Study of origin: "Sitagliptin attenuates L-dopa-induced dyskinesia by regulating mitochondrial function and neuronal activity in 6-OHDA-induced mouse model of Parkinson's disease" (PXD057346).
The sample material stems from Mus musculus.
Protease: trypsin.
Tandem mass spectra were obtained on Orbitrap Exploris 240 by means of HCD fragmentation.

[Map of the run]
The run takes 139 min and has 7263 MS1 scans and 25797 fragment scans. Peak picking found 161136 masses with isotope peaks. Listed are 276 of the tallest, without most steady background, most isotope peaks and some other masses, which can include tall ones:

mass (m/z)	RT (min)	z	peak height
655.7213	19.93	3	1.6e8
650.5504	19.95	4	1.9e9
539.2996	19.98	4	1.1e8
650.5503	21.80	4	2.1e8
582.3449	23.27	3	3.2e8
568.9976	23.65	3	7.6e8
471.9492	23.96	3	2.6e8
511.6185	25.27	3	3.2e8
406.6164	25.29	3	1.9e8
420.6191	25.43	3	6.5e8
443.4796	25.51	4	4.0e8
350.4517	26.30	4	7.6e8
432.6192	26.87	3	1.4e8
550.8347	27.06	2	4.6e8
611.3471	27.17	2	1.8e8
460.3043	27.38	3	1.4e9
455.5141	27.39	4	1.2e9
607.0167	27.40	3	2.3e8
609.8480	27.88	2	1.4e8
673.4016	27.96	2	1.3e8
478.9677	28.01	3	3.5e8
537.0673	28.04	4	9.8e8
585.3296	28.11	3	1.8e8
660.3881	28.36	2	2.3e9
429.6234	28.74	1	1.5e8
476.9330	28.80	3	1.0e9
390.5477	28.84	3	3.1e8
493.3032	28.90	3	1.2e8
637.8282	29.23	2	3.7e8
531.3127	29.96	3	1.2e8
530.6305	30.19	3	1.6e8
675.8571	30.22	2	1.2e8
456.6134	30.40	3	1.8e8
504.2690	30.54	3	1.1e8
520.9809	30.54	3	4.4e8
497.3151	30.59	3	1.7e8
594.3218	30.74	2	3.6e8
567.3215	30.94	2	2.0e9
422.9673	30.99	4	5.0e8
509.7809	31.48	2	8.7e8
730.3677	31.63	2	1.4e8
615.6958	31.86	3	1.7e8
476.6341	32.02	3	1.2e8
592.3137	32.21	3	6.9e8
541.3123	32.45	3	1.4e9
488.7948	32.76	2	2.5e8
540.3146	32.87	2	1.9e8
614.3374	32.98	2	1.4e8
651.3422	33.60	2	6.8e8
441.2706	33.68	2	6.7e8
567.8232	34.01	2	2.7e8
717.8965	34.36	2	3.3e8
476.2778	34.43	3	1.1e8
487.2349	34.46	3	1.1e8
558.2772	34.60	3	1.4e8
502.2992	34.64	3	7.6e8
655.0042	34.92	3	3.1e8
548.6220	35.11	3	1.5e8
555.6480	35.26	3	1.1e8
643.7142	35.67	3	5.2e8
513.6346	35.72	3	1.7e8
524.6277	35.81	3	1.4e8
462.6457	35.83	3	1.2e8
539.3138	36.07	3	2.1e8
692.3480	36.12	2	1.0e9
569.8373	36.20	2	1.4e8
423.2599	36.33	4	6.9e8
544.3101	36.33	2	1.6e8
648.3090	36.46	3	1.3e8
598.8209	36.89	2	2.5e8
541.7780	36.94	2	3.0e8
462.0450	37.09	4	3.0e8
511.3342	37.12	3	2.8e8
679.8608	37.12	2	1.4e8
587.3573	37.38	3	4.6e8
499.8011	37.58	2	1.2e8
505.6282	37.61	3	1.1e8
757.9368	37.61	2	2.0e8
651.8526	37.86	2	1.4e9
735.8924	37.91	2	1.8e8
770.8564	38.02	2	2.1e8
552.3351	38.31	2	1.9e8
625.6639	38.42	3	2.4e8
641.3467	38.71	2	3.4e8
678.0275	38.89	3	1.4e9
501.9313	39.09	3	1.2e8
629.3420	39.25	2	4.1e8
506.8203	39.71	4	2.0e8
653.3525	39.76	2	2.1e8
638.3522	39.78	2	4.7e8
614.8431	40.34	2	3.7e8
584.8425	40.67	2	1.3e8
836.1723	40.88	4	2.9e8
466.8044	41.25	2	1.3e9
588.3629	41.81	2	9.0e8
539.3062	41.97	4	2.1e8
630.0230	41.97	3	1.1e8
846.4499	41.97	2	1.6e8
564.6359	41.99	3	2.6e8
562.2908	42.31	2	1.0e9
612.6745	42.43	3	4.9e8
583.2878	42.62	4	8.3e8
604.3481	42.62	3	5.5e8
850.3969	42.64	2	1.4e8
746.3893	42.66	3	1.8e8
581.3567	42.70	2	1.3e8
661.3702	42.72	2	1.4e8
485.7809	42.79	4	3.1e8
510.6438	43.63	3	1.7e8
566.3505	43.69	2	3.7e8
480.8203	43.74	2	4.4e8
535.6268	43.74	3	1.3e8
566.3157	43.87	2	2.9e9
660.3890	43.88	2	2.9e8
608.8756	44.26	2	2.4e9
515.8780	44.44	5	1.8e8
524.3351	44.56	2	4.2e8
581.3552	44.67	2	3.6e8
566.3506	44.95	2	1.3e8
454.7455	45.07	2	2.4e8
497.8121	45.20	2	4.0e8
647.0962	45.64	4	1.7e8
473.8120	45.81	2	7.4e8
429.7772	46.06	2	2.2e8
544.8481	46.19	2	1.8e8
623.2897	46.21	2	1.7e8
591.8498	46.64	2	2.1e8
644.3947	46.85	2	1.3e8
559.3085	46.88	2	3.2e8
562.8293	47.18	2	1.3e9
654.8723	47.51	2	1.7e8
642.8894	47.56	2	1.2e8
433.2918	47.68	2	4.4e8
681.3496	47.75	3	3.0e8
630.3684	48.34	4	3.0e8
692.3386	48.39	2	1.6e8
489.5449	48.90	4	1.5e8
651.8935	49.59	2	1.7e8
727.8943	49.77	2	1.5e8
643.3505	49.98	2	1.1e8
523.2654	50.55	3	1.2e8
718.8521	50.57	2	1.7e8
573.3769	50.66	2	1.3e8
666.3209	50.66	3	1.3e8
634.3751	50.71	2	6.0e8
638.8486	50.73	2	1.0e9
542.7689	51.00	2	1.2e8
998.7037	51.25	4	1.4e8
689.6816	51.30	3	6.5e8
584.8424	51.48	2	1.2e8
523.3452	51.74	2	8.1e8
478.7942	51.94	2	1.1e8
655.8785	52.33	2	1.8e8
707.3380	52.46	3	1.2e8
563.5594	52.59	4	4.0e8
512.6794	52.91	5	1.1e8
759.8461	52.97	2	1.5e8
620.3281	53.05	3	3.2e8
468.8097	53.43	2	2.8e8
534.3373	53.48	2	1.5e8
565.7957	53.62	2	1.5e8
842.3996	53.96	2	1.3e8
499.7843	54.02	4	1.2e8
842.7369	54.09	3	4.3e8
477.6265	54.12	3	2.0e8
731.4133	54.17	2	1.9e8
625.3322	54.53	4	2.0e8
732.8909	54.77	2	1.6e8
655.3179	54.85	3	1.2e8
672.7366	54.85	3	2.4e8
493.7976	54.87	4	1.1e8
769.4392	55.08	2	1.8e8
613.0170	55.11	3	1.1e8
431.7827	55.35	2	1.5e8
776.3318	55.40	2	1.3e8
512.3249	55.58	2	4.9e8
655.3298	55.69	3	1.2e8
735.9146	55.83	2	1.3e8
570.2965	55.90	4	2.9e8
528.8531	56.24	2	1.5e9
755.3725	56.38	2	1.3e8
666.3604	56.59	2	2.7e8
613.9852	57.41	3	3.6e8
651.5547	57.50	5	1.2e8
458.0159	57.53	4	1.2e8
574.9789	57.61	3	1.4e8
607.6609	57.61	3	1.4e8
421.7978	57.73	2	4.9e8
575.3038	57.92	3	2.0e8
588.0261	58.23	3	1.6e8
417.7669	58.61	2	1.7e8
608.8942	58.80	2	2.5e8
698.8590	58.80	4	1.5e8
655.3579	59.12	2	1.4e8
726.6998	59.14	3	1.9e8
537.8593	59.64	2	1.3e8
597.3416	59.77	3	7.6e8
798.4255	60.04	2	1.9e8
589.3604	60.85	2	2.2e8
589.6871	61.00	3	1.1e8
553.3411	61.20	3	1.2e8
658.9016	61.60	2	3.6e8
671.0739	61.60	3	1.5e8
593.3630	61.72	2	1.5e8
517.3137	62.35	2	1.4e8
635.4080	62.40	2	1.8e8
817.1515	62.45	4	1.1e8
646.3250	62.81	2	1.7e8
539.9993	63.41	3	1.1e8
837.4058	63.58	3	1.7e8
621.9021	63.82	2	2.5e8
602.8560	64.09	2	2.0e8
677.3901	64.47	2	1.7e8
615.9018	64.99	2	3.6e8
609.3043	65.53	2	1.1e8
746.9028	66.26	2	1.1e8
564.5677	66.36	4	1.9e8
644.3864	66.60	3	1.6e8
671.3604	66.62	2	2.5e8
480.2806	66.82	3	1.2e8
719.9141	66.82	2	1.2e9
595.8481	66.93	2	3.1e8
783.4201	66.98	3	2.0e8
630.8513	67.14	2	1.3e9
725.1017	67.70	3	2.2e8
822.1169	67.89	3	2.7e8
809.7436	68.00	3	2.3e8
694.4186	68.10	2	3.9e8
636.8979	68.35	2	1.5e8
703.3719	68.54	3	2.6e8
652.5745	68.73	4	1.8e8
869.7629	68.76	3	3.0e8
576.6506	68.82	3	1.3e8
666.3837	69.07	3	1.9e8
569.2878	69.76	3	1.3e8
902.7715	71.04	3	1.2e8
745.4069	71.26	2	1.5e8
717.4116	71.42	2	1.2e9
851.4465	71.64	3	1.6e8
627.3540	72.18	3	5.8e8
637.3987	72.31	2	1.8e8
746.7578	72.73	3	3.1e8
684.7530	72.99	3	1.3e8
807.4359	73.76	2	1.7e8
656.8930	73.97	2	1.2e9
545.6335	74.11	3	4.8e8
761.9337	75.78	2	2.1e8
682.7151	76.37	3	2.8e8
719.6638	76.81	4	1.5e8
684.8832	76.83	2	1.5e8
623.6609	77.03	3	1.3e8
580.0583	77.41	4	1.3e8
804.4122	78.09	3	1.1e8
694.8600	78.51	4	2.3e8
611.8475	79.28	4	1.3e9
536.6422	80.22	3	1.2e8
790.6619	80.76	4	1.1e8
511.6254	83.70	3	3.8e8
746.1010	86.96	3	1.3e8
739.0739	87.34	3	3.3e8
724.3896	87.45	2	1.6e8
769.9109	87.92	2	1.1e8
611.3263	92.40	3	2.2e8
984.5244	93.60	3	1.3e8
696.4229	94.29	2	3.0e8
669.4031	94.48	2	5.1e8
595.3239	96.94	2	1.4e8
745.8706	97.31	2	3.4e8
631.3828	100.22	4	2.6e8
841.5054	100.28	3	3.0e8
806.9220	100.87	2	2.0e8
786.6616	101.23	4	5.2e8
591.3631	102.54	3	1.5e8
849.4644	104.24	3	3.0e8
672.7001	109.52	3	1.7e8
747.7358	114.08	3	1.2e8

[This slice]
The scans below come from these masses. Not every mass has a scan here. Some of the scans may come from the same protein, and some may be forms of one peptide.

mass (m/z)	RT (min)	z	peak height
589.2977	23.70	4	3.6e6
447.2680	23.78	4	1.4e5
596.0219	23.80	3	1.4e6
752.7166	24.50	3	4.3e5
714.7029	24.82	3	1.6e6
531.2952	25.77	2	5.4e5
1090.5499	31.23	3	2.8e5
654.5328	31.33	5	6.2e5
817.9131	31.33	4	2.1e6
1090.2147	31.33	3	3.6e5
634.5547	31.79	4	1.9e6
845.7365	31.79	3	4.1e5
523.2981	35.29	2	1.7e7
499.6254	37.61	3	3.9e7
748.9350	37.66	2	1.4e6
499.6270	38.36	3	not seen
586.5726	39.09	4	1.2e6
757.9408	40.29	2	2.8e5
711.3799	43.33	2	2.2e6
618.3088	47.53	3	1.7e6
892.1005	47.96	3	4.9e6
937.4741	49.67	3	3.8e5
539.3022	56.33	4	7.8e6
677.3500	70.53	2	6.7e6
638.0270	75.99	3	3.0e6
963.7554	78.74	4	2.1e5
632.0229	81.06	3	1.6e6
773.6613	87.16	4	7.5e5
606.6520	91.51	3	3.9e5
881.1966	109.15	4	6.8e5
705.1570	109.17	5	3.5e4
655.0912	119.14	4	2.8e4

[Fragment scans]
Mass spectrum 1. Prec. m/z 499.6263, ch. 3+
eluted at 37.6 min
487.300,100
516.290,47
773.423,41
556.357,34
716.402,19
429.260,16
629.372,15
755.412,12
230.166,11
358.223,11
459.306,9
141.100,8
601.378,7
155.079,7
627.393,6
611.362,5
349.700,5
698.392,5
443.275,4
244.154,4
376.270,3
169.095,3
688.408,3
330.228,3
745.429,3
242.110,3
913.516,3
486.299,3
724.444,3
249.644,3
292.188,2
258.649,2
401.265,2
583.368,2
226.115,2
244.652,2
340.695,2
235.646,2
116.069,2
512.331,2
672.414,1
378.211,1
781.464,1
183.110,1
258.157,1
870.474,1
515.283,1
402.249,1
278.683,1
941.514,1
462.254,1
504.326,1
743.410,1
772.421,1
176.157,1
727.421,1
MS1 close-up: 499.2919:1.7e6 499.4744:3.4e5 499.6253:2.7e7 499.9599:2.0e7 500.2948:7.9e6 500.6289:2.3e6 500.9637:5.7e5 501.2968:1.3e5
What each peak is: y1 = 376.27; y2 = 459.31; y3 = 556.36; y3^2 = 278.68; y4 = 627.39; y5 = 724.44; y6 = 781.46; b1 = 358.22; b2 = 429.26; b3 = 516.29; b4 = 629.37; b5 = 716.40; b6 = 773.42; b7 = 870.47; b8 = 941.51; b4-18 = 611.36; b5-18 = 698.39; b6-18 = 755.41; a1 = 330.23; a2 = 401.27; a4 = 601.38; a5 = 688.41; a6 = 745.43; a8 = 913.52; internal PA-28 = 141.10; internal GP = 155.08; internal PA = 169.10; internal GPA = 226.12; internal SGP = 242.11; whole tag = 230.17
Best candidate: (+229.16)-QASISGPAPT(-18.01)K(+229.16)
Reliability: 0.90

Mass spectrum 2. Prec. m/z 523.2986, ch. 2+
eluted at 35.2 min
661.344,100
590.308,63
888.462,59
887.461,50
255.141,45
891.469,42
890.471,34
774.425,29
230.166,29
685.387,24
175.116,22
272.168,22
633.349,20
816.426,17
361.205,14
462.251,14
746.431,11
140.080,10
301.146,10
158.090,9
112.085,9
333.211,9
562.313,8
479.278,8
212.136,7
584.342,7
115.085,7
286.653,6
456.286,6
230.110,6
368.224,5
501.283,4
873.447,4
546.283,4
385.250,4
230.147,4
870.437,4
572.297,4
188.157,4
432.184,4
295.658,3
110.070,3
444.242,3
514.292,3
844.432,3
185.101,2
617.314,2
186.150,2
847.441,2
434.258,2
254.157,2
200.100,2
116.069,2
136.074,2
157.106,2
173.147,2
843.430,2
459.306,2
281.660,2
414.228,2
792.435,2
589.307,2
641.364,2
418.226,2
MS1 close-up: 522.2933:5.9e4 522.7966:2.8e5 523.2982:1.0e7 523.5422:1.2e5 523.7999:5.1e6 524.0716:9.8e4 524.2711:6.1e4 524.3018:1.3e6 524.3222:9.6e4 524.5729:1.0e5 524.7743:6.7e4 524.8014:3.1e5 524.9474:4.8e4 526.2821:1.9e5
What each peak is: y1 = 175.12; y2 = 272.17; y3 = 385.25; y4 = 456.29; y5 = 584.34; y6 = 685.39; b1 = 361.21; b2 = 462.25; b3 = 590.31; b4 = 661.34; b5 = 774.43; y1-18 = 157.11; y1-17 = 158.09; y2-18 = 254.16; y2-17 = 255.14; y3-17 = 368.22; b2-18 = 444.24; b3-18 = 572.30; a1 = 333.21; a2 = 434.26; a3 = 562.31; a4 = 633.35; a5 = 746.43; parent-18^2 = 514.29; internal QA = 200.10; internal TQ = 230.11; internal TQA = 301.15; internal TQAL = 414.23; imm R-17 = 112.09; whole tag = 230.17
Best candidate: (+229.16)-MTQALPR
Reliability: 0.99

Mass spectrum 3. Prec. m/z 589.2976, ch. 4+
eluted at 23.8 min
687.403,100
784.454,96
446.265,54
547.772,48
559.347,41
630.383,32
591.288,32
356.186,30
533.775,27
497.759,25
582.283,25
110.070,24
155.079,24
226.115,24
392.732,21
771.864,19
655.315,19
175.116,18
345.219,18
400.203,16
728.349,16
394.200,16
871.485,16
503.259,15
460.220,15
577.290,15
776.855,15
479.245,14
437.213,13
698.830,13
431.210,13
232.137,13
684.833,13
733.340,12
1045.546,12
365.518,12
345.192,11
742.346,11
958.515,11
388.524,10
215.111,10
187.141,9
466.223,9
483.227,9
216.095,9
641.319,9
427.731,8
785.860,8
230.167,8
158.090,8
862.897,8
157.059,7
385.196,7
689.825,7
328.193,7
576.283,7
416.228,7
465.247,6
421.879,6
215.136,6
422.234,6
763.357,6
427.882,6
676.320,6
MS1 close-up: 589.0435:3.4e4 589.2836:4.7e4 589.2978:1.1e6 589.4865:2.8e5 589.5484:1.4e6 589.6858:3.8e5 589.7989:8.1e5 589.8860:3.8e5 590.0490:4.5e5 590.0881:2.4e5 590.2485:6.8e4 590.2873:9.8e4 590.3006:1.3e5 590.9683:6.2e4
What each peak is: y1 = 175.12; y2 = 232.14; y3 = 345.22; y4 = 446.27; y5 = 559.35; y6 = 630.38; y7 = 687.40; y8 = 784.45; y8^2 = 392.73; y9 = 871.49; y10 = 958.52; y11 = 1045.55; b1 = 345.19; b2 = 416.23; b3 = 503.26; b8^2 = 479.25; b9^2 = 547.77; b9^3 = 365.52; b10^2 = 591.29; b11^2 = 655.32; b11^3 = 437.21; b12^2 = 698.83; b12^3 = 466.22; b13^2 = 742.35; b14^2 = 785.86; b16^2 = 862.90; y1-17 = 158.09; y2-17 = 215.11; y3-17 = 328.19; y9-17^2 = 427.73; b10-18^2 = 582.28; b12-18^2 = 689.83; b13-18^2 = 733.34; b14-18^2 = 776.86; internal PG = 155.08; internal LT-28 = 187.14; internal LT = 215.14; internal SQ = 216.10; internal PGA = 226.12; imm H = 110.07; whole tag = 230.17
Best candidate: (+229.16)-DASPGRGSHSQSSSPGALTLGR
Reliability: 0.99

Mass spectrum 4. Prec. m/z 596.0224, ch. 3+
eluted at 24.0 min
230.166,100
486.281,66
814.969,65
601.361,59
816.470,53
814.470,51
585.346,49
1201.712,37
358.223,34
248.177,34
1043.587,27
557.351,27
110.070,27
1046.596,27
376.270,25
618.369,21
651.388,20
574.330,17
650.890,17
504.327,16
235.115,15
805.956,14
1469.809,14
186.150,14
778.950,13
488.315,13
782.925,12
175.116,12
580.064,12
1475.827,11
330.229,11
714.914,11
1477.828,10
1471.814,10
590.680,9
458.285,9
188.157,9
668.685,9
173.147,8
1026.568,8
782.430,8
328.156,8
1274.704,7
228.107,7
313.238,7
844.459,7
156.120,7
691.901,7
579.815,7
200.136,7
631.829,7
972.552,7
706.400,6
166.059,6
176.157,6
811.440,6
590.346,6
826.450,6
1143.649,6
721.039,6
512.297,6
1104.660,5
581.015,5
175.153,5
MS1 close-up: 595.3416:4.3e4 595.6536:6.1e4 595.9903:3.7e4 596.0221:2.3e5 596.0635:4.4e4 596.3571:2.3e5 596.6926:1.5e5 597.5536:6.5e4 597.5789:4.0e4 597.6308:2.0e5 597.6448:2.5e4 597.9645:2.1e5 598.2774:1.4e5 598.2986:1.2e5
What each peak is: y1 = 376.27; y2 = 504.33; y3 = 618.37; y4^2 = 488.32; y5 = 1104.66; y6 = 1201.71; y6^2 = 601.36; y7^2 = 650.89; b1 = 358.22; b2 = 486.28; b3 = 585.35; b5 = 811.44; a1 = 330.23; a2 = 458.29; a3 = 557.35; parent-17^3 = 590.35; internal PEK(+229.16)NQ = 826.45; whole tag = 230.17; parent-17^3 iso1 = 590.68; y7^2 iso1 = 651.39
Best candidate: (+229.16)-QQVPEK(+229.16)NQK(+229.16)
Reliability: 0.99

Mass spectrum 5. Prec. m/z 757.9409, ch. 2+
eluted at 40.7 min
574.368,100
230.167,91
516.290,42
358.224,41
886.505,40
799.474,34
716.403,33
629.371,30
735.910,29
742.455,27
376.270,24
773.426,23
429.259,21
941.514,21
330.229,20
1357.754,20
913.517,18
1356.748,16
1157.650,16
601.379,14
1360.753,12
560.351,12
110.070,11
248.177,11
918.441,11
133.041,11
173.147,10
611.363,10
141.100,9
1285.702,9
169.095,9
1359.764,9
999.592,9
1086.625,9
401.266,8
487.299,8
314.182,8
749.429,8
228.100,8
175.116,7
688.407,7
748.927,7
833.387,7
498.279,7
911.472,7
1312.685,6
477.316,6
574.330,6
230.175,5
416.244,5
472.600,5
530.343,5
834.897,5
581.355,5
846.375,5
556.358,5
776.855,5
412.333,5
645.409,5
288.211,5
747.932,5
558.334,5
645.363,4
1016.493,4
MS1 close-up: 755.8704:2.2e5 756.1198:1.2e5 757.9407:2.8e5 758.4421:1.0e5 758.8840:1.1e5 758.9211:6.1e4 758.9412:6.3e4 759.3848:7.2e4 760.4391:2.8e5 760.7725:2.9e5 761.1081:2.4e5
Compared with scan 1, the neutral mass is about 18.01 Da heavier. Recurring here: that scan's b1, b2, b3, b4, b5, b6, b8 and y1. Moved by the same mass: scan 1's y2 to 477.32, y3 to 574.37, y4 to 645.41, y5 to 742.46, y6 to 799.47.
What each peak is: y1 = 376.27; y2 = 477.32; y3 = 574.37; y4 = 645.41; y5 = 742.46; y6 = 799.47; y7 = 886.51; y8 = 999.59; y9 = 1086.63; y10 = 1157.65; b1 = 358.22; b2 = 429.26; b3 = 516.29; b4 = 629.37; b5 = 716.40; b6 = 773.43; b8 = 941.51; y3-18 = 556.36; b3-18 = 498.28; b4-18 = 611.36; a1 = 330.23; a2 = 401.27; a4 = 601.38; a5 = 688.41; a8 = 913.52; parent-18^2 = 748.93; parent-17^2 = 749.43; internal PA-28 = 141.10; internal PA = 169.10; whole tag = 230.17
Best candidate: (+229.16)-QASISGPAPTK(+229.16)
Reliability: 0.99

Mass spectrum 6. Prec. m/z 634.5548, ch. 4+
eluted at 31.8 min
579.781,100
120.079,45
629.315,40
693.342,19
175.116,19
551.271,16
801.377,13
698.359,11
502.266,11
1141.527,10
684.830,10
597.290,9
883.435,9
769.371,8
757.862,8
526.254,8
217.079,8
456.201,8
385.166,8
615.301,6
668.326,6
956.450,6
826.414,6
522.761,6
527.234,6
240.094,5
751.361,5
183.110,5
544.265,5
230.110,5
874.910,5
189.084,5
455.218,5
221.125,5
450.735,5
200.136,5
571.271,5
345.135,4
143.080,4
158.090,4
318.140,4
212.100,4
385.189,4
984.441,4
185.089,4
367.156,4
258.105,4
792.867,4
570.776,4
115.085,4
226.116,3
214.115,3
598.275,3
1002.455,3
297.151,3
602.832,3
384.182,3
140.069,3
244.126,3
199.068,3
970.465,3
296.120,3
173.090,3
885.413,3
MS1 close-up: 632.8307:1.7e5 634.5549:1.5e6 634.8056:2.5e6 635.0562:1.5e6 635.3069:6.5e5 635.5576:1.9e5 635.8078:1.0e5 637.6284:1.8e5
What each peak is: y1 = 175.12; y6 = 502.27; y11^2 = 450.74; y13^2 = 522.76; y14^2 = 551.27; y15^2 = 579.78; y16^2 = 629.32; y17^2 = 693.34; y18^2 = 757.86; y19^2 = 801.38; y20^2 = 874.91; y27^3 = 769.37; b2 = 230.11; b6 = 544.27; b7 = 615.30; y1-17 = 158.09; y8-17 = 698.36; y10-17 = 826.41; y11-17 = 883.44; y12-17 = 970.47; y15-17 = 1141.53; y15-18^2 = 570.78; y15-17^2 = 571.27; y17-17^2 = 684.83; y19-17^2 = 792.87; b2-18 = 212.10; b4-18 = 384.18; b4-17 = 385.17; b5-18 = 455.22; b5-17 = 456.20; b6-18 = 526.25; b6-17 = 527.23; b7-18 = 597.29; b7-17 = 598.28; b8-18 = 668.33; internal AA-28 = 115.09; internal AA = 143.08; internal TA = 173.09; internal SE-28 = 189.08; internal SE-18 = 199.07; internal AAA = 214.12; internal SE = 217.08; internal TAA-18 = 226.12; internal EQ-18 = 240.09; internal TAA = 244.13; internal EQ = 258.11; internal SEQ = 345.14; imm F = 120.08
Best candidate: QTTAAAAATFSEQVGGGSGGAGRGGAAAR
Reliability: 0.99

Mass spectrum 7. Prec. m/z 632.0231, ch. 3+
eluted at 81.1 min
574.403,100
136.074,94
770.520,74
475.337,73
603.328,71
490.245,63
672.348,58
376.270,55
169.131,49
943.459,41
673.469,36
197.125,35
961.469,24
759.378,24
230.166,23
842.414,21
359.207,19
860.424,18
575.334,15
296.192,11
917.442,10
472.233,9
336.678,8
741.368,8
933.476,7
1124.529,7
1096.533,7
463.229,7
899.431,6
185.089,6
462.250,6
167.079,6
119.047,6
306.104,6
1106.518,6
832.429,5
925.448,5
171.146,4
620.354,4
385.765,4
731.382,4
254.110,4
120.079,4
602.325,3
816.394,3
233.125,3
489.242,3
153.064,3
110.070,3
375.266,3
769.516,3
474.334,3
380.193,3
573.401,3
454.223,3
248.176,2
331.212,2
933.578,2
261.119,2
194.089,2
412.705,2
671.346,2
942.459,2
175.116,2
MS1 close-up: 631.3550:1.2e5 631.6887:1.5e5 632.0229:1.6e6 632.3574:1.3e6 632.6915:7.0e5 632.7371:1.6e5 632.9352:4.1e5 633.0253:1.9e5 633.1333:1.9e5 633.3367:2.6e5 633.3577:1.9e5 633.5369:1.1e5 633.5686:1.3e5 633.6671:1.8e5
What each peak is: y1 = 376.27; y2 = 475.34; y3 = 574.40; y4 = 673.47; y5 = 770.52; y5^2 = 385.77; y6 = 933.58; b1 = 359.21; b2 = 490.25; b3 = 603.33; b4 = 672.35; b5 = 759.38; b6 = 860.42; b7 = 961.47; b8 = 1124.53; b2-18 = 472.23; b5-18 = 741.37; b6-18 = 842.41; b7-18 = 943.46; b8-18 = 1106.52; a1 = 331.21; a2 = 462.25; a3 = 575.33; a5 = 731.38; a6 = 832.43; a7 = 933.48; a8 = 1096.53; internal PV-28 = 169.13; internal PV = 197.13; internal YP-28 = 233.13; internal YP = 261.12; internal PVV = 296.19; imm Y = 136.07; whole tag = 230.17
Best candidate: (+229.16)-EMLS(-18.01)STTYPVVVK(+229.16)
Reliability: 0.85
Lower-ranked matches: (+229.16)-EMLSS(-18.01)TTYPVVVK(+229.16), 0.05
Positional isomers that this scan does not fully resolve.

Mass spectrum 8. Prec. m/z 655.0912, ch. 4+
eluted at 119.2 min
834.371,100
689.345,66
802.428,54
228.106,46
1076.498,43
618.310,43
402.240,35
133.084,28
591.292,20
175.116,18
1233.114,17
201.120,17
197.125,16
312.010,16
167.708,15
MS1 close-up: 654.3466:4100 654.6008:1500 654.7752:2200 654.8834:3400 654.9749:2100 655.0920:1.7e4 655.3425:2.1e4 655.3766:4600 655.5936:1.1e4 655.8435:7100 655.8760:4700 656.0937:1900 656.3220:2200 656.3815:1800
What each peak is: y1 = 175.12; y3 = 402.24; y5 = 618.31; y6 = 689.35; y7 = 802.43; b3 = 591.29; b5 = 834.37; b7 = 1076.50; internal SL = 201.12
Best candidate: (+229.16)-EMTQDIEQQLGSLILATDINR
Reliability: 0.90

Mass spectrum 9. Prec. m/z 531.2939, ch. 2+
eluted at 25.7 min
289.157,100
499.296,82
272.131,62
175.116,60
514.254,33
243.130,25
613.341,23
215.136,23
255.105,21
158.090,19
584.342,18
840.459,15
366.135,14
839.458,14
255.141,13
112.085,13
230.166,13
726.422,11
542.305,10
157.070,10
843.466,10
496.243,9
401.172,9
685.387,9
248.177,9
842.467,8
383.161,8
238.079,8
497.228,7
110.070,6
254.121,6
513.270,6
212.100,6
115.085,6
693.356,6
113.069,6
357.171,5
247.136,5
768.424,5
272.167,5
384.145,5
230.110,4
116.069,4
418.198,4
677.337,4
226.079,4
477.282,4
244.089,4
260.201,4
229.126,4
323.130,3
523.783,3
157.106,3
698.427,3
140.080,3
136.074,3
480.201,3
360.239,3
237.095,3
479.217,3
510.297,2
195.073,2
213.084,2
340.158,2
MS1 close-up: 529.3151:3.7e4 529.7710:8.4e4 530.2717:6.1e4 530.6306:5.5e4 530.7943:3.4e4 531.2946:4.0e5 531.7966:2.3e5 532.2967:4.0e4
Against scan 2, this peptide measures about 15.99 Da heavier. Recurring here: that scan's y1, y2, y5 and y6. Shifted by that mass: scan 2's b4 to 677.34.
What each peak is: y1 = 175.12; y2 = 272.17; y5 = 584.34; y6 = 685.39; b4 = 677.34; y1-18 = 157.11; y1-17 = 158.09; y2-17 = 255.14; b3-64 = 542.31; b4-64 = 613.34; b5-64 = 726.42; parent-64^2 = 499.30; imm R-17 = 112.09; whole tag = 230.17
Best candidate: (+229.16)-M(+15.99)TQALPR
Reliability: 0.99

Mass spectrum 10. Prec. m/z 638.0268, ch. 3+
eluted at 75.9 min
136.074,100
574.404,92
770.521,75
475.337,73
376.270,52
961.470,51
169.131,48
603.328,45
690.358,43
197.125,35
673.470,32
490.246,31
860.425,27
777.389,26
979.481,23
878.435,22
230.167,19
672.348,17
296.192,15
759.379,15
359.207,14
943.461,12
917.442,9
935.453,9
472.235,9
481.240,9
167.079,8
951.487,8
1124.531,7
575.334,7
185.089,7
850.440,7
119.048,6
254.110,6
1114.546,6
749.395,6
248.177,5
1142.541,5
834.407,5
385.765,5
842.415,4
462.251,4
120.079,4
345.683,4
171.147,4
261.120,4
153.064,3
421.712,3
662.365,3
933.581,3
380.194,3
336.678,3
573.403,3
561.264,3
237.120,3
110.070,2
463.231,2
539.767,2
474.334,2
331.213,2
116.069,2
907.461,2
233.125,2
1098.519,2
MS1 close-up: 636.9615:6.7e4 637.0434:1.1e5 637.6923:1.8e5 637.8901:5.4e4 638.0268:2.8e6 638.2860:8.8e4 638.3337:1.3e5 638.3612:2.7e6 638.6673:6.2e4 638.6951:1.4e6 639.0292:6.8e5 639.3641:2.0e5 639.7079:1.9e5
Relative to scan 7, the neutral mass is about 18.01 Da heavier. The peaks in common include scan 7's b3, y1, y2, y3, y4, y5, y5^2 and y6. Shifted by that mass: that scan's b4 to 690.36, b5 to 777.39, b6 to 878.44, b7 to 979.48, b8 to 1142.54.
What each peak is: y1 = 376.27; y2 = 475.34; y3 = 574.40; y4 = 673.47; y5 = 770.52; y5^2 = 385.77; y6 = 933.58; b1 = 359.21; b2 = 490.25; b3 = 603.33; b4 = 690.36; b5 = 777.39; b6 = 878.44; b7 = 979.48; b8 = 1142.54; b2-18 = 472.24; b4-18 = 672.35; b5-18 = 759.38; b6-18 = 860.43; b7-18 = 961.47; b8-18 = 1124.53; a1 = 331.21; a2 = 462.25; a3 = 575.33; a4 = 662.37; a5 = 749.40; a6 = 850.44; a7 = 951.49; a8 = 1114.55; internal PV-28 = 169.13; internal PV = 197.13; internal YP-28 = 233.13; internal YP = 261.12; internal PVV = 296.19; imm Y = 136.07; whole tag = 230.17
Best candidate: (+229.16)-EMLSSTTYPVVVK(+229.16)
Reliability: 0.99

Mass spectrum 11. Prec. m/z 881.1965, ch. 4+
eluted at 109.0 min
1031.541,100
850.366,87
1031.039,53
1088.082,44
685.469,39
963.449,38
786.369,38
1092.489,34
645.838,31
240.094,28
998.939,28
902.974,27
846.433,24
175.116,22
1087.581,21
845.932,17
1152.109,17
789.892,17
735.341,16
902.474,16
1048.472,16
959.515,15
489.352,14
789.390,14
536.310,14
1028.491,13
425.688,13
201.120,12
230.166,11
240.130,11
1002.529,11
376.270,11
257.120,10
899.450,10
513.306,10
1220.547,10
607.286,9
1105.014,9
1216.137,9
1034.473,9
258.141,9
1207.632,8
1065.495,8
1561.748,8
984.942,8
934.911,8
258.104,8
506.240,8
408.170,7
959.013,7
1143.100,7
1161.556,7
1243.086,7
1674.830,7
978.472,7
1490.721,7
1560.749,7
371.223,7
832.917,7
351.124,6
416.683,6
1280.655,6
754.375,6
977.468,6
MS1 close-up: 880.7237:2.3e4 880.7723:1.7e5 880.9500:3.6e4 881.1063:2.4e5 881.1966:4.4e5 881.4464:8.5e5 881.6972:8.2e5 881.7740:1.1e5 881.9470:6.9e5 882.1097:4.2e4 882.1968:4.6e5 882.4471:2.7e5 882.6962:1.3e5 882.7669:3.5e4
What each peak is: y1 = 175.12; y4 = 536.31; y10^2 = 645.84; y13^2 = 789.39; y14^2 = 845.93; y15^2 = 902.47; y16^2 = 959.01; y17^2 = 1002.53; y18^2 = 1031.04; y19^2 = 1087.58; b2 = 506.24; b3 = 607.29; b4 = 735.34; b5 = 850.37; b6 = 963.45; b7 = 1092.49; b8 = 1220.55; y13-17 = 1560.75; y20-17^2 = 1143.10; b5-64 = 786.37; b6-64 = 899.45; b7-64 = 1028.49; internal LGS-18 = 240.13; internal LGS = 258.14; internal LGSL = 371.22; whole tag = 230.17; y13^2 iso1 = 789.89; y14^2 iso1 = 846.43; y15^2 iso1 = 902.97; y16^2 iso1 = 959.52; y18^2 iso1 = 1031.54; y19^2 iso1 = 1088.08; y13-17 iso1 = 1561.75
Best candidate: (+229.16)-EM(+15.99)TQDIEQQLGSLILATDINRQNEFLTR
Reliability: 0.99

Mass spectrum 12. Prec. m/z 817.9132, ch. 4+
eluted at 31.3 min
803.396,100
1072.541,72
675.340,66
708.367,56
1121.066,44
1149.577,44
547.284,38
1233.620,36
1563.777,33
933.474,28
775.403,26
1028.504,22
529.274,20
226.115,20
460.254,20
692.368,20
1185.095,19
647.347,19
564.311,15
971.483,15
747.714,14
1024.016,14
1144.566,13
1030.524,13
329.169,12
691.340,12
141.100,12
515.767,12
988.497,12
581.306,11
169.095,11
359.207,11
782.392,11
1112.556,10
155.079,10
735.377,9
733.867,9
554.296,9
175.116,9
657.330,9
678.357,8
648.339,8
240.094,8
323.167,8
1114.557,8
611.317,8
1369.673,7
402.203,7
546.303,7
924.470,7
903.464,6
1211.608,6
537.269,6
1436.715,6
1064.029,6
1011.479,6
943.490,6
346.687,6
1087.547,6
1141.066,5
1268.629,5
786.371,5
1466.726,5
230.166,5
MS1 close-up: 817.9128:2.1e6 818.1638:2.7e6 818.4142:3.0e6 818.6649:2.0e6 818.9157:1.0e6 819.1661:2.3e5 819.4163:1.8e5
What each peak is: y1 = 175.12; y5 = 554.30; y6 = 611.32; y7 = 708.37; y9 = 933.47; y10 = 1030.52; y10^2 = 515.77; y11 = 1087.55; y12 = 1144.57; y14 = 1369.67; y15 = 1466.73; y15^2 = 733.87; y16 = 1563.78; y16^2 = 782.39; y18^2 = 924.47; y19^2 = 988.50; y20^2 = 1024.02; y21^2 = 1072.54; y22^2 = 1121.07; y22^3 = 747.71; y23^2 = 1149.58; y24^2 = 1185.10; y25^2 = 1233.62; b1 = 359.21; b2 = 460.25; b3 = 547.28; b4 = 675.34; b5 = 803.40; b7 = 971.48; b8 = 1028.50; y5-17 = 537.27; y7-17 = 691.34; y21-17^2 = 1064.03; y22-17^2 = 1112.56; y23-17^2 = 1141.07; b3-18 = 529.27; b4-18 = 657.33; b5-17 = 786.37; b8-17 = 1011.48; a4 = 647.35; a5 = 775.40; a7 = 943.49; internal PA-28 = 141.10; internal GP = 155.08; internal PA = 169.10; internal QP = 226.12; internal PPQ = 323.17; internal PAQQR = 581.31; internal PPAQQR = 678.36; whole tag = 230.17
Best candidate: (+229.16)-Q(+0.98)TSQQPAGPPAQQRPPPQGGPPQPGPGPQR
Reliability: 0.99

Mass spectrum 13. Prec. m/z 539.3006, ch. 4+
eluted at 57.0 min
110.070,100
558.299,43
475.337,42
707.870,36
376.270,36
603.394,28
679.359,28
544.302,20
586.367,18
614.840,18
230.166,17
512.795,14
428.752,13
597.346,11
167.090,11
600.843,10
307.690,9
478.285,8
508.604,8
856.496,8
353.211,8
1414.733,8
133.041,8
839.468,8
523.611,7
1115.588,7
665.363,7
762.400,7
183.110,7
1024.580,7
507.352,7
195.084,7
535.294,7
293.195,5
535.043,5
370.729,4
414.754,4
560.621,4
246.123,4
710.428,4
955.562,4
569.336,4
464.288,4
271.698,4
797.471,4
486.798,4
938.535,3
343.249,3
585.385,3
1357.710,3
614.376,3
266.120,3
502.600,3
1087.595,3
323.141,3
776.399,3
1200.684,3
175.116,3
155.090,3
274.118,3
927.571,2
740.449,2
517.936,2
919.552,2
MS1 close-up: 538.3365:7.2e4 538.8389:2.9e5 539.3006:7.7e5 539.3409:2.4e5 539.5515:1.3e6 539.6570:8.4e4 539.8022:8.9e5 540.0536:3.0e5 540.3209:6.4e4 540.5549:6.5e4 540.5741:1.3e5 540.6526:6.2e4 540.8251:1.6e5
What each peak is: y1 = 376.27; y2 = 475.34; y3 = 603.39; y4 = 740.45; y4^2 = 370.73; y5 = 797.47; b1 = 343.25; b3 = 614.38; b3^2 = 307.69; b5 = 856.50; b5^2 = 428.75; b6 = 955.56; b6^2 = 478.29; b7 = 1115.59; b7^2 = 558.30; b8^2 = 614.84; b9 = 1357.71; b9^2 = 679.36; b10 = 1414.73; b10^2 = 707.87; b11^2 = 776.40; b11^3 = 517.94; b12^3 = 560.62; y3-18 = 585.39; y3-17 = 586.37; y11-17^2 = 762.40; b3-17 = 597.35; b4-17 = 710.43; b5-17 = 839.47; b6-17 = 938.54; a6 = 927.57; a7 = 1087.60; parent-17^4 = 535.04; internal GH-28 = 167.09; internal GH = 195.08; internal C(+57.02)L-28 = 246.12; internal HQ = 266.12; internal C(+57.02)L = 274.12; internal GHQ = 323.14; imm H = 110.07; imm C(cam) = 133.04; whole tag = 230.17; parent-17^4 iso1 = 535.29
Best candidate: (+229.16)-IRDLEVC(+57.02)LEGHQVK(+229.16)
Reliability: 0.99

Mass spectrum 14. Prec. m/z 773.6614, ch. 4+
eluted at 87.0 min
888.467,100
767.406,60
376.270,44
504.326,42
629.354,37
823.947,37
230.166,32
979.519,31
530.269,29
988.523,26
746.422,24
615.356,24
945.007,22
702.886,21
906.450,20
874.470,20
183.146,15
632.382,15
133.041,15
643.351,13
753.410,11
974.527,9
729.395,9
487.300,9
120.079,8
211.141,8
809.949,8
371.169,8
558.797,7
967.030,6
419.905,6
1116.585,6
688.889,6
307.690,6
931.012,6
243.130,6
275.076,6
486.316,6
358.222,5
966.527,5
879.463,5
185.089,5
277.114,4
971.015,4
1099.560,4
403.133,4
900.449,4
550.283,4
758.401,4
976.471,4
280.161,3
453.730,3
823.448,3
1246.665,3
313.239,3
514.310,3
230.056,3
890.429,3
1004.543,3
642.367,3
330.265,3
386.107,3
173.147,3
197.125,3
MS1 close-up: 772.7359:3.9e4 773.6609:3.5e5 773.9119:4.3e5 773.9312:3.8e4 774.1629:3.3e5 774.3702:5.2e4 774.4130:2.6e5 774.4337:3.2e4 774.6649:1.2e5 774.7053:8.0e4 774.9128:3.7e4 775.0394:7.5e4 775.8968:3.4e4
What each peak is: y1 = 376.27; y2 = 504.33; y3 = 632.38; y4 = 746.42; y5 = 906.45; y5^2 = 453.73; y7 = 1116.59; y7^2 = 558.80; b1 = 358.22; b3 = 530.27; b4 = 643.35; b6 = 900.45; b7^2 = 629.35; b8^2 = 702.89; b9^2 = 767.41; b10^2 = 823.95; b11^2 = 888.47; b12^2 = 945.01; b13^2 = 988.52; y2-18 = 486.32; y2-17 = 487.30; y3-17 = 615.36; y4-17 = 729.40; y7-17 = 1099.56; y7-17^2 = 550.28; b9-18^2 = 758.40; b11-18^2 = 879.46; b13-18^2 = 979.52; internal PL-28 = 183.15; internal SP = 185.09; internal PL = 211.14; internal LE = 243.13; internal C(+57.02)N = 275.08; internal FE = 277.11; internal PLC(+57.02) = 371.17; internal C(+57.02)NQ = 403.13; imm F = 120.08; imm C(cam) = 133.04; whole tag = 230.17
Best candidate: (+229.16)-QGDLEQK(+229.16)FELEISPLC(+57.02)NQQK(+229.16)
Reliability: 0.99

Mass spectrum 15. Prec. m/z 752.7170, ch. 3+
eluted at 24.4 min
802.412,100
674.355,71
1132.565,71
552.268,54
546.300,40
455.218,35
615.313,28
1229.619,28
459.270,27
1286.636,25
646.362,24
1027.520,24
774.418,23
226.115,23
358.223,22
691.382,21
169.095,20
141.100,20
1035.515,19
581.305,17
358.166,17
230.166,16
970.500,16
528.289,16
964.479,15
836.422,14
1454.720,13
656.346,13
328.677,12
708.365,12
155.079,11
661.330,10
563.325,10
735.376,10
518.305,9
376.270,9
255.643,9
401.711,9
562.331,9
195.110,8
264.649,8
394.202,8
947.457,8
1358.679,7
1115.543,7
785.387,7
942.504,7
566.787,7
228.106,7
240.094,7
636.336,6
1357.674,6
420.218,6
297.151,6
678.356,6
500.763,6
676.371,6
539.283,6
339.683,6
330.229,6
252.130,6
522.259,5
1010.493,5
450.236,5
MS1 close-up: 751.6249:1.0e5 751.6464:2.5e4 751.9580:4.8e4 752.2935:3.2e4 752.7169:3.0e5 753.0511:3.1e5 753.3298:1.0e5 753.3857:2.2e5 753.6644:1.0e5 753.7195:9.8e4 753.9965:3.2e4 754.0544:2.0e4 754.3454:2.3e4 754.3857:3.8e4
What each peak is: y4 = 358.17; y5 = 455.22; y6 = 552.27; y7 = 708.37; y8 = 836.42; y9 = 964.48; y10 = 1035.52; y11 = 1132.57; y11^2 = 566.79; y12 = 1229.62; y12^2 = 615.31; y13 = 1286.64; y14 = 1357.67; y15 = 1454.72; b1 = 358.22; b2 = 459.27; b3 = 546.30; b4 = 674.36; b5 = 802.41; b7 = 970.50; b8 = 1027.52; y9-17 = 947.46; y11-17 = 1115.54; b3-18 = 528.29; b4-18 = 656.35; b5-17 = 785.39; b8-17 = 1010.49; a1 = 330.23; a3 = 518.31; a4 = 646.36; a5 = 774.42; a7 = 942.50; internal PA-28 = 141.10; internal GP = 155.08; internal PA = 169.10; internal PP = 195.11; internal QP = 226.12; internal GPP = 252.13; internal QPA = 297.15; internal PPAQ = 394.20; internal PPPQ = 420.22; internal PPAQQ = 522.26; internal PAQQR = 581.31; internal PPAQQR = 678.36; whole tag = 230.17; y14 iso1 = 1358.68
Best candidate: (+229.16)-QTSQQPAGPPAQQRPPPQGG
Reliability: 0.99

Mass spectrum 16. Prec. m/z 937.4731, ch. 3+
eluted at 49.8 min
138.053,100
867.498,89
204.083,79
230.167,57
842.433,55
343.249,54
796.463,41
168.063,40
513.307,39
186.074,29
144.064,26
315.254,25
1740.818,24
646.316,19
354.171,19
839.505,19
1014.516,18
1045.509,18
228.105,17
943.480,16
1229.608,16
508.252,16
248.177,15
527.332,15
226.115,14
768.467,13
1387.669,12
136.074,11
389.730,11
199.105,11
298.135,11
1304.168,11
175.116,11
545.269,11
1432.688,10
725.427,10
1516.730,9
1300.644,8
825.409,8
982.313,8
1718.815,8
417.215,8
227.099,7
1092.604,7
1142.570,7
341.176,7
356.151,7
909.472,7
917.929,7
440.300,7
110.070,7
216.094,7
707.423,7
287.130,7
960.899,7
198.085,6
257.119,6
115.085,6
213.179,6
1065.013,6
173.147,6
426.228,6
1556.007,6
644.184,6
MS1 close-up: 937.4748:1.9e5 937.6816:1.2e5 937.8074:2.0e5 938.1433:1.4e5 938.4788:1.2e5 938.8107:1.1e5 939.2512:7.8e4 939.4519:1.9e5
What each peak is: y1 = 175.12; y4 = 417.22; y5 = 545.27; y6 = 646.32; y8 = 842.43; y9 = 943.48; y10 = 1014.52; y11 = 1142.57; y12 = 1229.61; y13 = 1300.64; y14 = 1387.67; b1 = 343.25; b2 = 440.30; b3 = 527.33; b5 = 725.43; b6 = 796.46; b7 = 867.50; b9 = 1092.60; y8-17 = 825.41; b5-18 = 707.42; a1 = 315.25; a6 = 768.47; a7 = 839.51; HexNAc fragment = 138.05; HexNAc fragment = 144.06; HexNAc-2H2O = 168.06; HexNAc-H2O = 186.07; HexNAc = 204.08; Y0^2 = 1304.17; internal QS-18 = 198.09; internal PT = 199.11; internal QS = 216.09; internal PQ = 226.12; internal QQ = 257.12; internal QSA = 287.13; internal PTAA = 341.18; internal PQQ = 354.17; internal PVTQ = 426.23; whole tag = 230.17
Best candidate: (+229.16)-LPSPTAAPQQSASQATPVTQGQGR and O-linked sugar of composition HexNAc1 (+203.079 Da), position not fixed by the fragments
Reliability: 0.90

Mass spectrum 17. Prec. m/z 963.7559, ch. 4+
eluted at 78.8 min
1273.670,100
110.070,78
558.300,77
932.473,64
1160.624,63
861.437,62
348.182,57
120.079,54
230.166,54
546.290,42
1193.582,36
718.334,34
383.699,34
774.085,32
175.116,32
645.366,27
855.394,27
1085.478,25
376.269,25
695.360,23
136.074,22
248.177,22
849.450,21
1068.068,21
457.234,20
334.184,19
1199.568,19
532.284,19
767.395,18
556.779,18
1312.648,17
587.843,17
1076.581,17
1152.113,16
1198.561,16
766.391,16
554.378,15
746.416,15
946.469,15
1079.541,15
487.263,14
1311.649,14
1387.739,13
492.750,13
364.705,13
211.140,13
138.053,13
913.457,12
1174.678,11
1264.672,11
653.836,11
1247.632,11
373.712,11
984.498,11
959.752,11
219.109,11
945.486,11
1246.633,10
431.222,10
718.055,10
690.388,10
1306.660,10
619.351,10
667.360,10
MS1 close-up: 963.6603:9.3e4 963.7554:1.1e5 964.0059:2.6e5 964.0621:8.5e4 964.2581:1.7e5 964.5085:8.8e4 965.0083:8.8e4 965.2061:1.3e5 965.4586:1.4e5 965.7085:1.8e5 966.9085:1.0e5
What each peak is: y1 = 175.12; y8 = 1174.68; y8^2 = 587.84; y17^2 = 1076.58; y17^3 = 718.06; y19^2 = 1160.62; y19^3 = 774.09; y21^2 = 1273.67; y21^3 = 849.45; b3 = 532.28; b4 = 645.37; b5 = 746.42; b6 = 861.44; b7 = 932.47; b8 = 1079.54; b9 = 1193.58; b10 = 1306.66; y17-17^2 = 1068.07; y19-17^2 = 1152.11; y21-18^2 = 1264.67; internal LP = 211.14; internal AF = 219.11; imm F = 120.08; whole tag = 230.17
Best candidate: (+229.16)-SQSLTN(+0.98)AFNLPEPAPPRPSLSQDEVK(+229.16)AETIR
Reliability: 0.90

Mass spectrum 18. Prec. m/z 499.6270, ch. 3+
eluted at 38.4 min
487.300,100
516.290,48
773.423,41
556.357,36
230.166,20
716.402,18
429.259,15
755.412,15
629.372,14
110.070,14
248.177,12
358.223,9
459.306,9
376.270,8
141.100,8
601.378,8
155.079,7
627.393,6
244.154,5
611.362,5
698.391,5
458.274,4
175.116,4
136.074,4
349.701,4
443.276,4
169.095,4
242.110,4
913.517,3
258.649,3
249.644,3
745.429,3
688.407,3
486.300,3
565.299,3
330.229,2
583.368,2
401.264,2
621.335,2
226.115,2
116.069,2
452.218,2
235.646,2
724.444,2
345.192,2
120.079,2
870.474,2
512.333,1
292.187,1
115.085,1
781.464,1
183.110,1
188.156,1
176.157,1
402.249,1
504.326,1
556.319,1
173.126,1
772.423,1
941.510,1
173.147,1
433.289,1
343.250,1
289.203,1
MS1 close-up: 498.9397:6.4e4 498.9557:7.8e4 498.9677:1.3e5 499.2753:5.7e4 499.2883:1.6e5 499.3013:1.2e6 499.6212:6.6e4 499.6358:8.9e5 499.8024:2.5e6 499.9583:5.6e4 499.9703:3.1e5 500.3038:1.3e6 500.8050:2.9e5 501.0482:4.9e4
The same precursor as scan 1. The peaks in common include scan 1's b7, b8, y1, y2, y3, y4, y5 and y6.
What each peak is: y1 = 376.27; y2 = 459.31; y3 = 556.36; y4 = 627.39; y5 = 724.44; y6 = 781.46; b1 = 358.22; b2 = 429.26; b3 = 516.29; b4 = 629.37; b5 = 716.40; b6 = 773.42; b7 = 870.47; b8 = 941.51; b4-18 = 611.36; b5-18 = 698.39; b6-18 = 755.41; a1 = 330.23; a2 = 401.26; a4 = 601.38; a5 = 688.41; a6 = 745.43; a8 = 913.52; internal PA-28 = 141.10; internal GP = 155.08; internal PA = 169.10; internal GPA = 226.12; internal SGP = 242.11; whole tag = 230.17
Best candidate: (+229.16)-QASISGPAPT(-18.01)K(+229.16)
Reliability: 0.90

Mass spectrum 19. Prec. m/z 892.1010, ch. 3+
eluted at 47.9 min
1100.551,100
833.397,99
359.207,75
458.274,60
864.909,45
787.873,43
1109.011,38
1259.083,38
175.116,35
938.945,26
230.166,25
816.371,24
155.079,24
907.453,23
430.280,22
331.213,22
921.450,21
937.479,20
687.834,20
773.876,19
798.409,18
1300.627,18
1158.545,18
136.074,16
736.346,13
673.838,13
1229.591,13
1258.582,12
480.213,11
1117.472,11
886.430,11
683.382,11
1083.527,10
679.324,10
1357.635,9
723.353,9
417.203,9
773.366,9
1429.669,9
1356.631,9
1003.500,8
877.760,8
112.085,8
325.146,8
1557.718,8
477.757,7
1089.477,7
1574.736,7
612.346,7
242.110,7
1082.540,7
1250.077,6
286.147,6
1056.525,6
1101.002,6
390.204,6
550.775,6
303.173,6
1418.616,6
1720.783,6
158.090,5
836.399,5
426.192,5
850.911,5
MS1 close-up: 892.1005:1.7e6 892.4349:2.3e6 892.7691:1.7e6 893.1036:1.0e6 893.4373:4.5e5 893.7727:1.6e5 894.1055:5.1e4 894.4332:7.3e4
What each peak is: y1 = 175.12; y2 = 303.17; y3 = 390.20; y6 = 679.32; y7 = 736.35; y8 = 833.40; y8^2 = 417.20; y10 = 1003.50; y11 = 1100.55; y12 = 1229.59; y13 = 1300.63; y14 = 1429.67; y16 = 1720.78; y17^2 = 938.95; y21^2 = 1109.01; y22^2 = 1158.55; b1 = 359.21; b2 = 458.27; b4 = 612.35; b5 = 683.38; b6 = 798.41; b7^2 = 477.76; b10^2 = 687.83; b11^2 = 723.35; b12 = 1574.74; b12^2 = 787.87; b13^2 = 836.40; b14^2 = 864.91; b15^2 = 921.45; y1-17 = 158.09; y2-17 = 286.15; y8-17 = 816.37; y11-18 = 1082.54; y11-17 = 1083.53; b7-17 = 937.48; b8-17^2 = 550.78; b10-17 = 1357.64; b12-17 = 1557.72; a1 = 331.21; a2 = 430.28; parent-17^3 = 886.43; internal PG = 155.08; internal PGS = 242.11; imm R-17 = 112.09; imm Y = 136.07; whole tag = 230.17
Best candidate: (+229.16)-EVPGADRYQEAEPGIPGSTTSQR
Reliability: 0.99

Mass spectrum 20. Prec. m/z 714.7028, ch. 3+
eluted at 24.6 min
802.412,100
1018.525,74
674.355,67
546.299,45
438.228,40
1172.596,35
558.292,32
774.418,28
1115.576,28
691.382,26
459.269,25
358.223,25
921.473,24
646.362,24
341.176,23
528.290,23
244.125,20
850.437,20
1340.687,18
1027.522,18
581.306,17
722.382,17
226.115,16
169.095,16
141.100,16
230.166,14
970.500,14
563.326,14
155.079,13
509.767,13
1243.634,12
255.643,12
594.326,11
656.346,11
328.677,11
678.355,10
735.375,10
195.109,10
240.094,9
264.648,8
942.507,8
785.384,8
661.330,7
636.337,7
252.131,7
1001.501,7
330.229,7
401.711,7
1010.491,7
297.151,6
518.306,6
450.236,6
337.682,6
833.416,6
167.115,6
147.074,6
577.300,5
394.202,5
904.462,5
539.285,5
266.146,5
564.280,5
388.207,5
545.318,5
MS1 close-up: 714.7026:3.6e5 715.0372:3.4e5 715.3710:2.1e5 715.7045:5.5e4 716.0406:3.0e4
Compared with scan 15, the neutral mass is about 114.04 Da lighter. The peaks in common include that scan's b1, b2, b3, b4, b5, b7 and b8. Moved by the same mass: that scan's y4 to 244.13 (y2 here), y5 to 341.18 (y3 here), y6 to 438.23 (y4 here), y7 to 594.33 (y5 here), y8 to 722.38 (y6 here).
What each peak is: y1 = 147.07; y2 = 244.13; y3 = 341.18; y4 = 438.23; y5 = 594.33; y6 = 722.38; y7 = 850.44; y8 = 921.47; y9 = 1018.53; y9^2 = 509.77; y10 = 1115.58; y10^2 = 558.29; y11 = 1172.60; y12 = 1243.63; y13 = 1340.69; b1 = 358.22; b2 = 459.27; b3 = 546.30; b4 = 674.36; b5 = 802.41; b7 = 970.50; b8 = 1027.52; y2-18 = 226.12; y5-17 = 577.30; y7-17 = 833.42; y9-17 = 1001.50; b3-18 = 528.29; b4-18 = 656.35; b5-17 = 785.38; b8-17 = 1010.49; a1 = 330.23; a3 = 518.31; a4 = 646.36; a5 = 774.42; a7 = 942.51; internal PA-28 = 141.10; internal GP = 155.08; internal PP-28 = 167.12; internal PA = 169.10; internal PP = 195.11; internal GPP = 252.13; internal PPA = 266.15; internal QPA = 297.15; internal PPAQ = 394.20; internal PAQQR = 581.31; internal PPAQQR = 678.36; whole tag = 230.17
Best candidate: (+229.16)-QTSQQPAGPPAQQRPPPQ
Reliability: 0.99

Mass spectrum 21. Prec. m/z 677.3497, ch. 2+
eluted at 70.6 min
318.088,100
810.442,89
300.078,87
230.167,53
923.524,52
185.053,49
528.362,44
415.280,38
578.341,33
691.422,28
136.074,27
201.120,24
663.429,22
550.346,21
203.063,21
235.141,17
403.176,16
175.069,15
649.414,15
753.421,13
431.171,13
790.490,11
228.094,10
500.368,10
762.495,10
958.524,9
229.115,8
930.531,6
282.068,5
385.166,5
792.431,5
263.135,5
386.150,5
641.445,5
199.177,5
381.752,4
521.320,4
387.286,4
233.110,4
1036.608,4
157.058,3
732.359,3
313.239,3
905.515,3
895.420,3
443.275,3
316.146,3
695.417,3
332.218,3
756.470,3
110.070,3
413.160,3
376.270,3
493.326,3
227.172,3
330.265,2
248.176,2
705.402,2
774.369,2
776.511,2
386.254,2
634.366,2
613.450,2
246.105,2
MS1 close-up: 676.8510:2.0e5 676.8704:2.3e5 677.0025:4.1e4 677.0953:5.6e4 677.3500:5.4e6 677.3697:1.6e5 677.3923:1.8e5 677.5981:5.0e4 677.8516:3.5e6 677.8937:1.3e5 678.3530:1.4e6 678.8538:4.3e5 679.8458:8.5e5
What each peak is: y2 = 233.11; y4 = 753.42; y5 = 810.44; y6 = 923.52; y7 = 1036.61; b2 = 203.06; b3 = 318.09; b4 = 431.17; b7 = 958.52; y5-18 = 792.43; y6-18 = 905.52; b2-18 = 185.05; b3-18 = 300.08; b4-18 = 413.16; a2 = 175.07; a4 = 403.18; a7 = 930.53; internal IL-28 = 199.18; internal DI-28 = 201.12; internal IL = 227.17; internal DI = 229.12; internal YV-28 = 235.14; internal YV = 263.14; internal SDI = 316.15; internal GK(+229.16)-28 = 387.29; internal GK(+229.16) = 415.28; internal K(+229.16)Y-28 = 493.33; internal K(+229.16)Y = 521.32; internal LGK(+229.16) = 528.36; internal GK(+229.16)Y = 578.34; internal ILGK(+229.16) = 641.45; internal LGK(+229.16)Y = 691.42; imm Y = 136.07; whole tag = 230.17
Best candidate: DSDILGK(+229.16)YVD
Reliability: 0.99

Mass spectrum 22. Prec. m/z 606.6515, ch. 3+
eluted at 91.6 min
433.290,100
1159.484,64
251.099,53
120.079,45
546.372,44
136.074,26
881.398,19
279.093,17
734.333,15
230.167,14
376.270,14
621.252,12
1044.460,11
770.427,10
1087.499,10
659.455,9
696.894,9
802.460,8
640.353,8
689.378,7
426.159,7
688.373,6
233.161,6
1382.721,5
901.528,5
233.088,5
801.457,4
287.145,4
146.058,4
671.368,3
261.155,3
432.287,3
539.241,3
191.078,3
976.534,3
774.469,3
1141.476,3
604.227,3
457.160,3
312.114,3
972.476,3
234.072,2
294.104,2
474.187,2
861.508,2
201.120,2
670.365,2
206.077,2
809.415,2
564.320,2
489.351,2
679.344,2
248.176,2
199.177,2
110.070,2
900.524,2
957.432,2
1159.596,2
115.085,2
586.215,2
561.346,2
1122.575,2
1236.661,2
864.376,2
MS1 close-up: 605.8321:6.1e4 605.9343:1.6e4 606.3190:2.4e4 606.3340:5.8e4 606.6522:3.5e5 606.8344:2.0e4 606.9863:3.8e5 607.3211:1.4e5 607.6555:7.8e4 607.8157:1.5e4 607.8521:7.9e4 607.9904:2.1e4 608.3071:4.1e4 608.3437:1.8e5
What each peak is: y1 = 376.27; y2 = 433.29; y3 = 546.37; y4 = 659.46; y6 = 861.51; y7 = 976.53; y9^2 = 640.35; y10^2 = 696.89; y11^2 = 770.43; b2 = 279.09; b3 = 426.16; b4 = 539.24; b7 = 957.43; b8 = 1044.46; b9 = 1159.48; b9-18 = 1141.48; a2 = 251.10; internal FL-28 = 233.16; internal FL = 261.16; internal RDSD = 474.19; internal FLFR = 564.32; imm F = 120.08; imm Y = 136.07; whole tag = 230.17
Best candidate: DYFLFRDSDILGK(+229.16)
Reliability: 0.99

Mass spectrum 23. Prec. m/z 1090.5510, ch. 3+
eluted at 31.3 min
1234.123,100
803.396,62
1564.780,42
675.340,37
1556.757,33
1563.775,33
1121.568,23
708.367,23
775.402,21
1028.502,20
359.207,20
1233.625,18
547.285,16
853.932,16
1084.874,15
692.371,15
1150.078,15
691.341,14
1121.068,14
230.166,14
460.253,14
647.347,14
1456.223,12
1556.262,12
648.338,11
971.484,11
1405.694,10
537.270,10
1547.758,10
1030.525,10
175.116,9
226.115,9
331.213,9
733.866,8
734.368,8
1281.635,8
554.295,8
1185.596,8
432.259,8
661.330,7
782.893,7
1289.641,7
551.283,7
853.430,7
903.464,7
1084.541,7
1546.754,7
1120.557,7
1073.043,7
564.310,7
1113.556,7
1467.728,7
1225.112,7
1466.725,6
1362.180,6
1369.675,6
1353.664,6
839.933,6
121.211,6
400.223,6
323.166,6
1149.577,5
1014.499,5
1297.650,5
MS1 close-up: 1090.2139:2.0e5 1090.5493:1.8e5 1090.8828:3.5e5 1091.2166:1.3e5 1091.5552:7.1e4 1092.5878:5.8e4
What each peak is: y1 = 175.12; y3 = 400.22; y5 = 554.30; y7 = 708.37; y10 = 1030.53; y14 = 1369.68; y15 = 1466.73; y15^2 = 733.87; y16 = 1563.78; y22^2 = 1121.07; y23^2 = 1149.58; y25^2 = 1233.63; y26^2 = 1297.65; b1 = 359.21; b2 = 460.25; b3 = 547.29; b4 = 675.34; b5 = 803.40; b7 = 971.48; b8 = 1028.50; b14^2 = 853.43; b29^2 = 1547.76; y5-17 = 537.27; y7-17 = 691.34; y16-17 = 1546.75; y25-17^2 = 1225.11; a1 = 331.21; a2 = 432.26; a4 = 647.35; a5 = 775.40; parent-17^3 = 1084.54; internal QP = 226.12; internal PPQ = 323.17; whole tag = 230.17; y15^2 iso1 = 734.37; b14^2 iso1 = 853.93; parent-17^3 iso1 = 1084.87; y22^2 iso1 = 1121.57; y23^2 iso1 = 1150.08; y25^2 iso1 = 1234.12; y15 iso1 = 1467.73; y16 iso1 = 1564.78
Best candidate: (+229.16)-Q(+0.98)TSQQPAGPPAQQRPPPQGGPPQPGPGPQR via the M+1 peak
Reliability: 0.90

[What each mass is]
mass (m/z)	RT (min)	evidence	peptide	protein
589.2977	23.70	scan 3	(+229.16)-DASPGRGSHSQSSSPGALTLGR	Syn1
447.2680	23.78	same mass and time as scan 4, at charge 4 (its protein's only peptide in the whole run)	(+229.16)-QQVPEK(+229.16)NQK(+229.16)	Mras (rests on one peptide)
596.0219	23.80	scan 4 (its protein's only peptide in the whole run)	(+229.16)-QQVPEK(+229.16)NQK(+229.16)	Mras (rests on one peptide)
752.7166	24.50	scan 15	(+229.16)-QTSQQPAGPPAQQRPPPQGG	Syn1
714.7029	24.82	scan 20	(+229.16)-QTSQQPAGPPAQQRPPPQ	Syn1
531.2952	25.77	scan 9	(+229.16)-M(+15.99)TQALPR	Syn1
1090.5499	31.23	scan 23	(+229.16)-Q(+0.98)TSQQPAGPPAQQRPPPQGGPPQPGPGPQR via the M+1 peak	Syn1
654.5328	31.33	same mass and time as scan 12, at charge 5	(+229.16)-Q(+0.98)TSQQPAGPPAQQRPPPQGGPPQPGPGPQR	Syn1
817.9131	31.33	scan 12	(+229.16)-Q(+0.98)TSQQPAGPPAQQRPPPQGGPPQPGPGPQR	Syn1
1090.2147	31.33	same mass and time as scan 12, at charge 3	(+229.16)-Q(+0.98)TSQQPAGPPAQQRPPPQGGPPQPGPGPQR	Syn1
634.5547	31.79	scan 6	QTTAAAAATFSEQVGGGSGGAGRGGAAAR	Syn1
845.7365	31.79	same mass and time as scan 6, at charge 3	QTTAAAAATFSEQVGGGSGGAGRGGAAAR	Syn1
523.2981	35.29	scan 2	(+229.16)-MTQALPR	Syn1
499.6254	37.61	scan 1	(+229.16)-QASISGPAPT(-18.01)K(+229.16)	Syn1
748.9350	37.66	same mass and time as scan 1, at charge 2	(+229.16)-QASISGPAPT(-18.01)K(+229.16)	Syn1
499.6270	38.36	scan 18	(+229.16)-QASISGPAPT(-18.01)K(+229.16)	Syn1
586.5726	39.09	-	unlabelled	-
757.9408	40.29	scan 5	(+229.16)-QASISGPAPTK(+229.16)	Syn1
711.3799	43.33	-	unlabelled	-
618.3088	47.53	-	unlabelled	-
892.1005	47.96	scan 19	(+229.16)-EVPGADRYQEAEPGIPGSTTSQR	Arvcf
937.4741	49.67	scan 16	(+229.16)-LPSPTAAPQQSASQATPVTQGQGR plus O-linked sugar of composition HexNAc1 (+203.079 Da), site not determined	Syn1
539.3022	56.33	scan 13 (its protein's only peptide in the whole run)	(+229.16)-IRDLEVC(+57.02)LEGHQVK(+229.16)	Ppfibp2 (rests on one peptide)
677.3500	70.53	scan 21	DSDILGK(+229.16)YVD	Hspe1
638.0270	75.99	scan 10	(+229.16)-EMLSSTTYPVVVK(+229.16)	Syn1
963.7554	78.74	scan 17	(+229.16)-SQSLTN(+0.98)AFNLPEPAPPRPSLSQDEVK(+229.16)AETIR	Syn1
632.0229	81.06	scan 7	(+229.16)-EMLS(-18.01)STTYPVVVK(+229.16) (site uncertain)	Syn1
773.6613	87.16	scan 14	(+229.16)-QGDLEQK(+229.16)FELEISPLC(+57.02)NQQK(+229.16)	Pde7b
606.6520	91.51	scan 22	DYFLFRDSDILGK(+229.16)	Hspe1
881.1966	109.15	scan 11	(+229.16)-EM(+15.99)TQDIEQQLGSLILATDINRQNEFLTR	Pde7b
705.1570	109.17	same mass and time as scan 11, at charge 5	(+229.16)-EM(+15.99)TQDIEQQLGSLILATDINRQNEFLTR	Pde7b
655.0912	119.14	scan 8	(+229.16)-EMTQDIEQQLGSLILATDINR	Pde7b

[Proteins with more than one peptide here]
- Scans 1, 2, 3, 5, 6, 7, 9, 10, 12, 15, 16, 17, 18, 20 and 23: 10 peptides of Synapsin-1 (Syn1, O88935). These scans cover residues 86-114, 257-269, 414-420, 425-476, 508-531, 566-576 and 664-694 of its 706 residues.
- Scans 8, 11 and 14: 3 peptides of 3',5'-cyclic-AMP phosphodiesterase 7B (Pde7b, Q9QXQ1). These scans cover residues 266-293 and 348-367 of its 446 residues.
- Scans 21 and 22: 2 peptides of 10 kDa heat shock protein, mitochondrial (Hspe1, Q64433). These scans cover residues 87-102 of its 102 residues.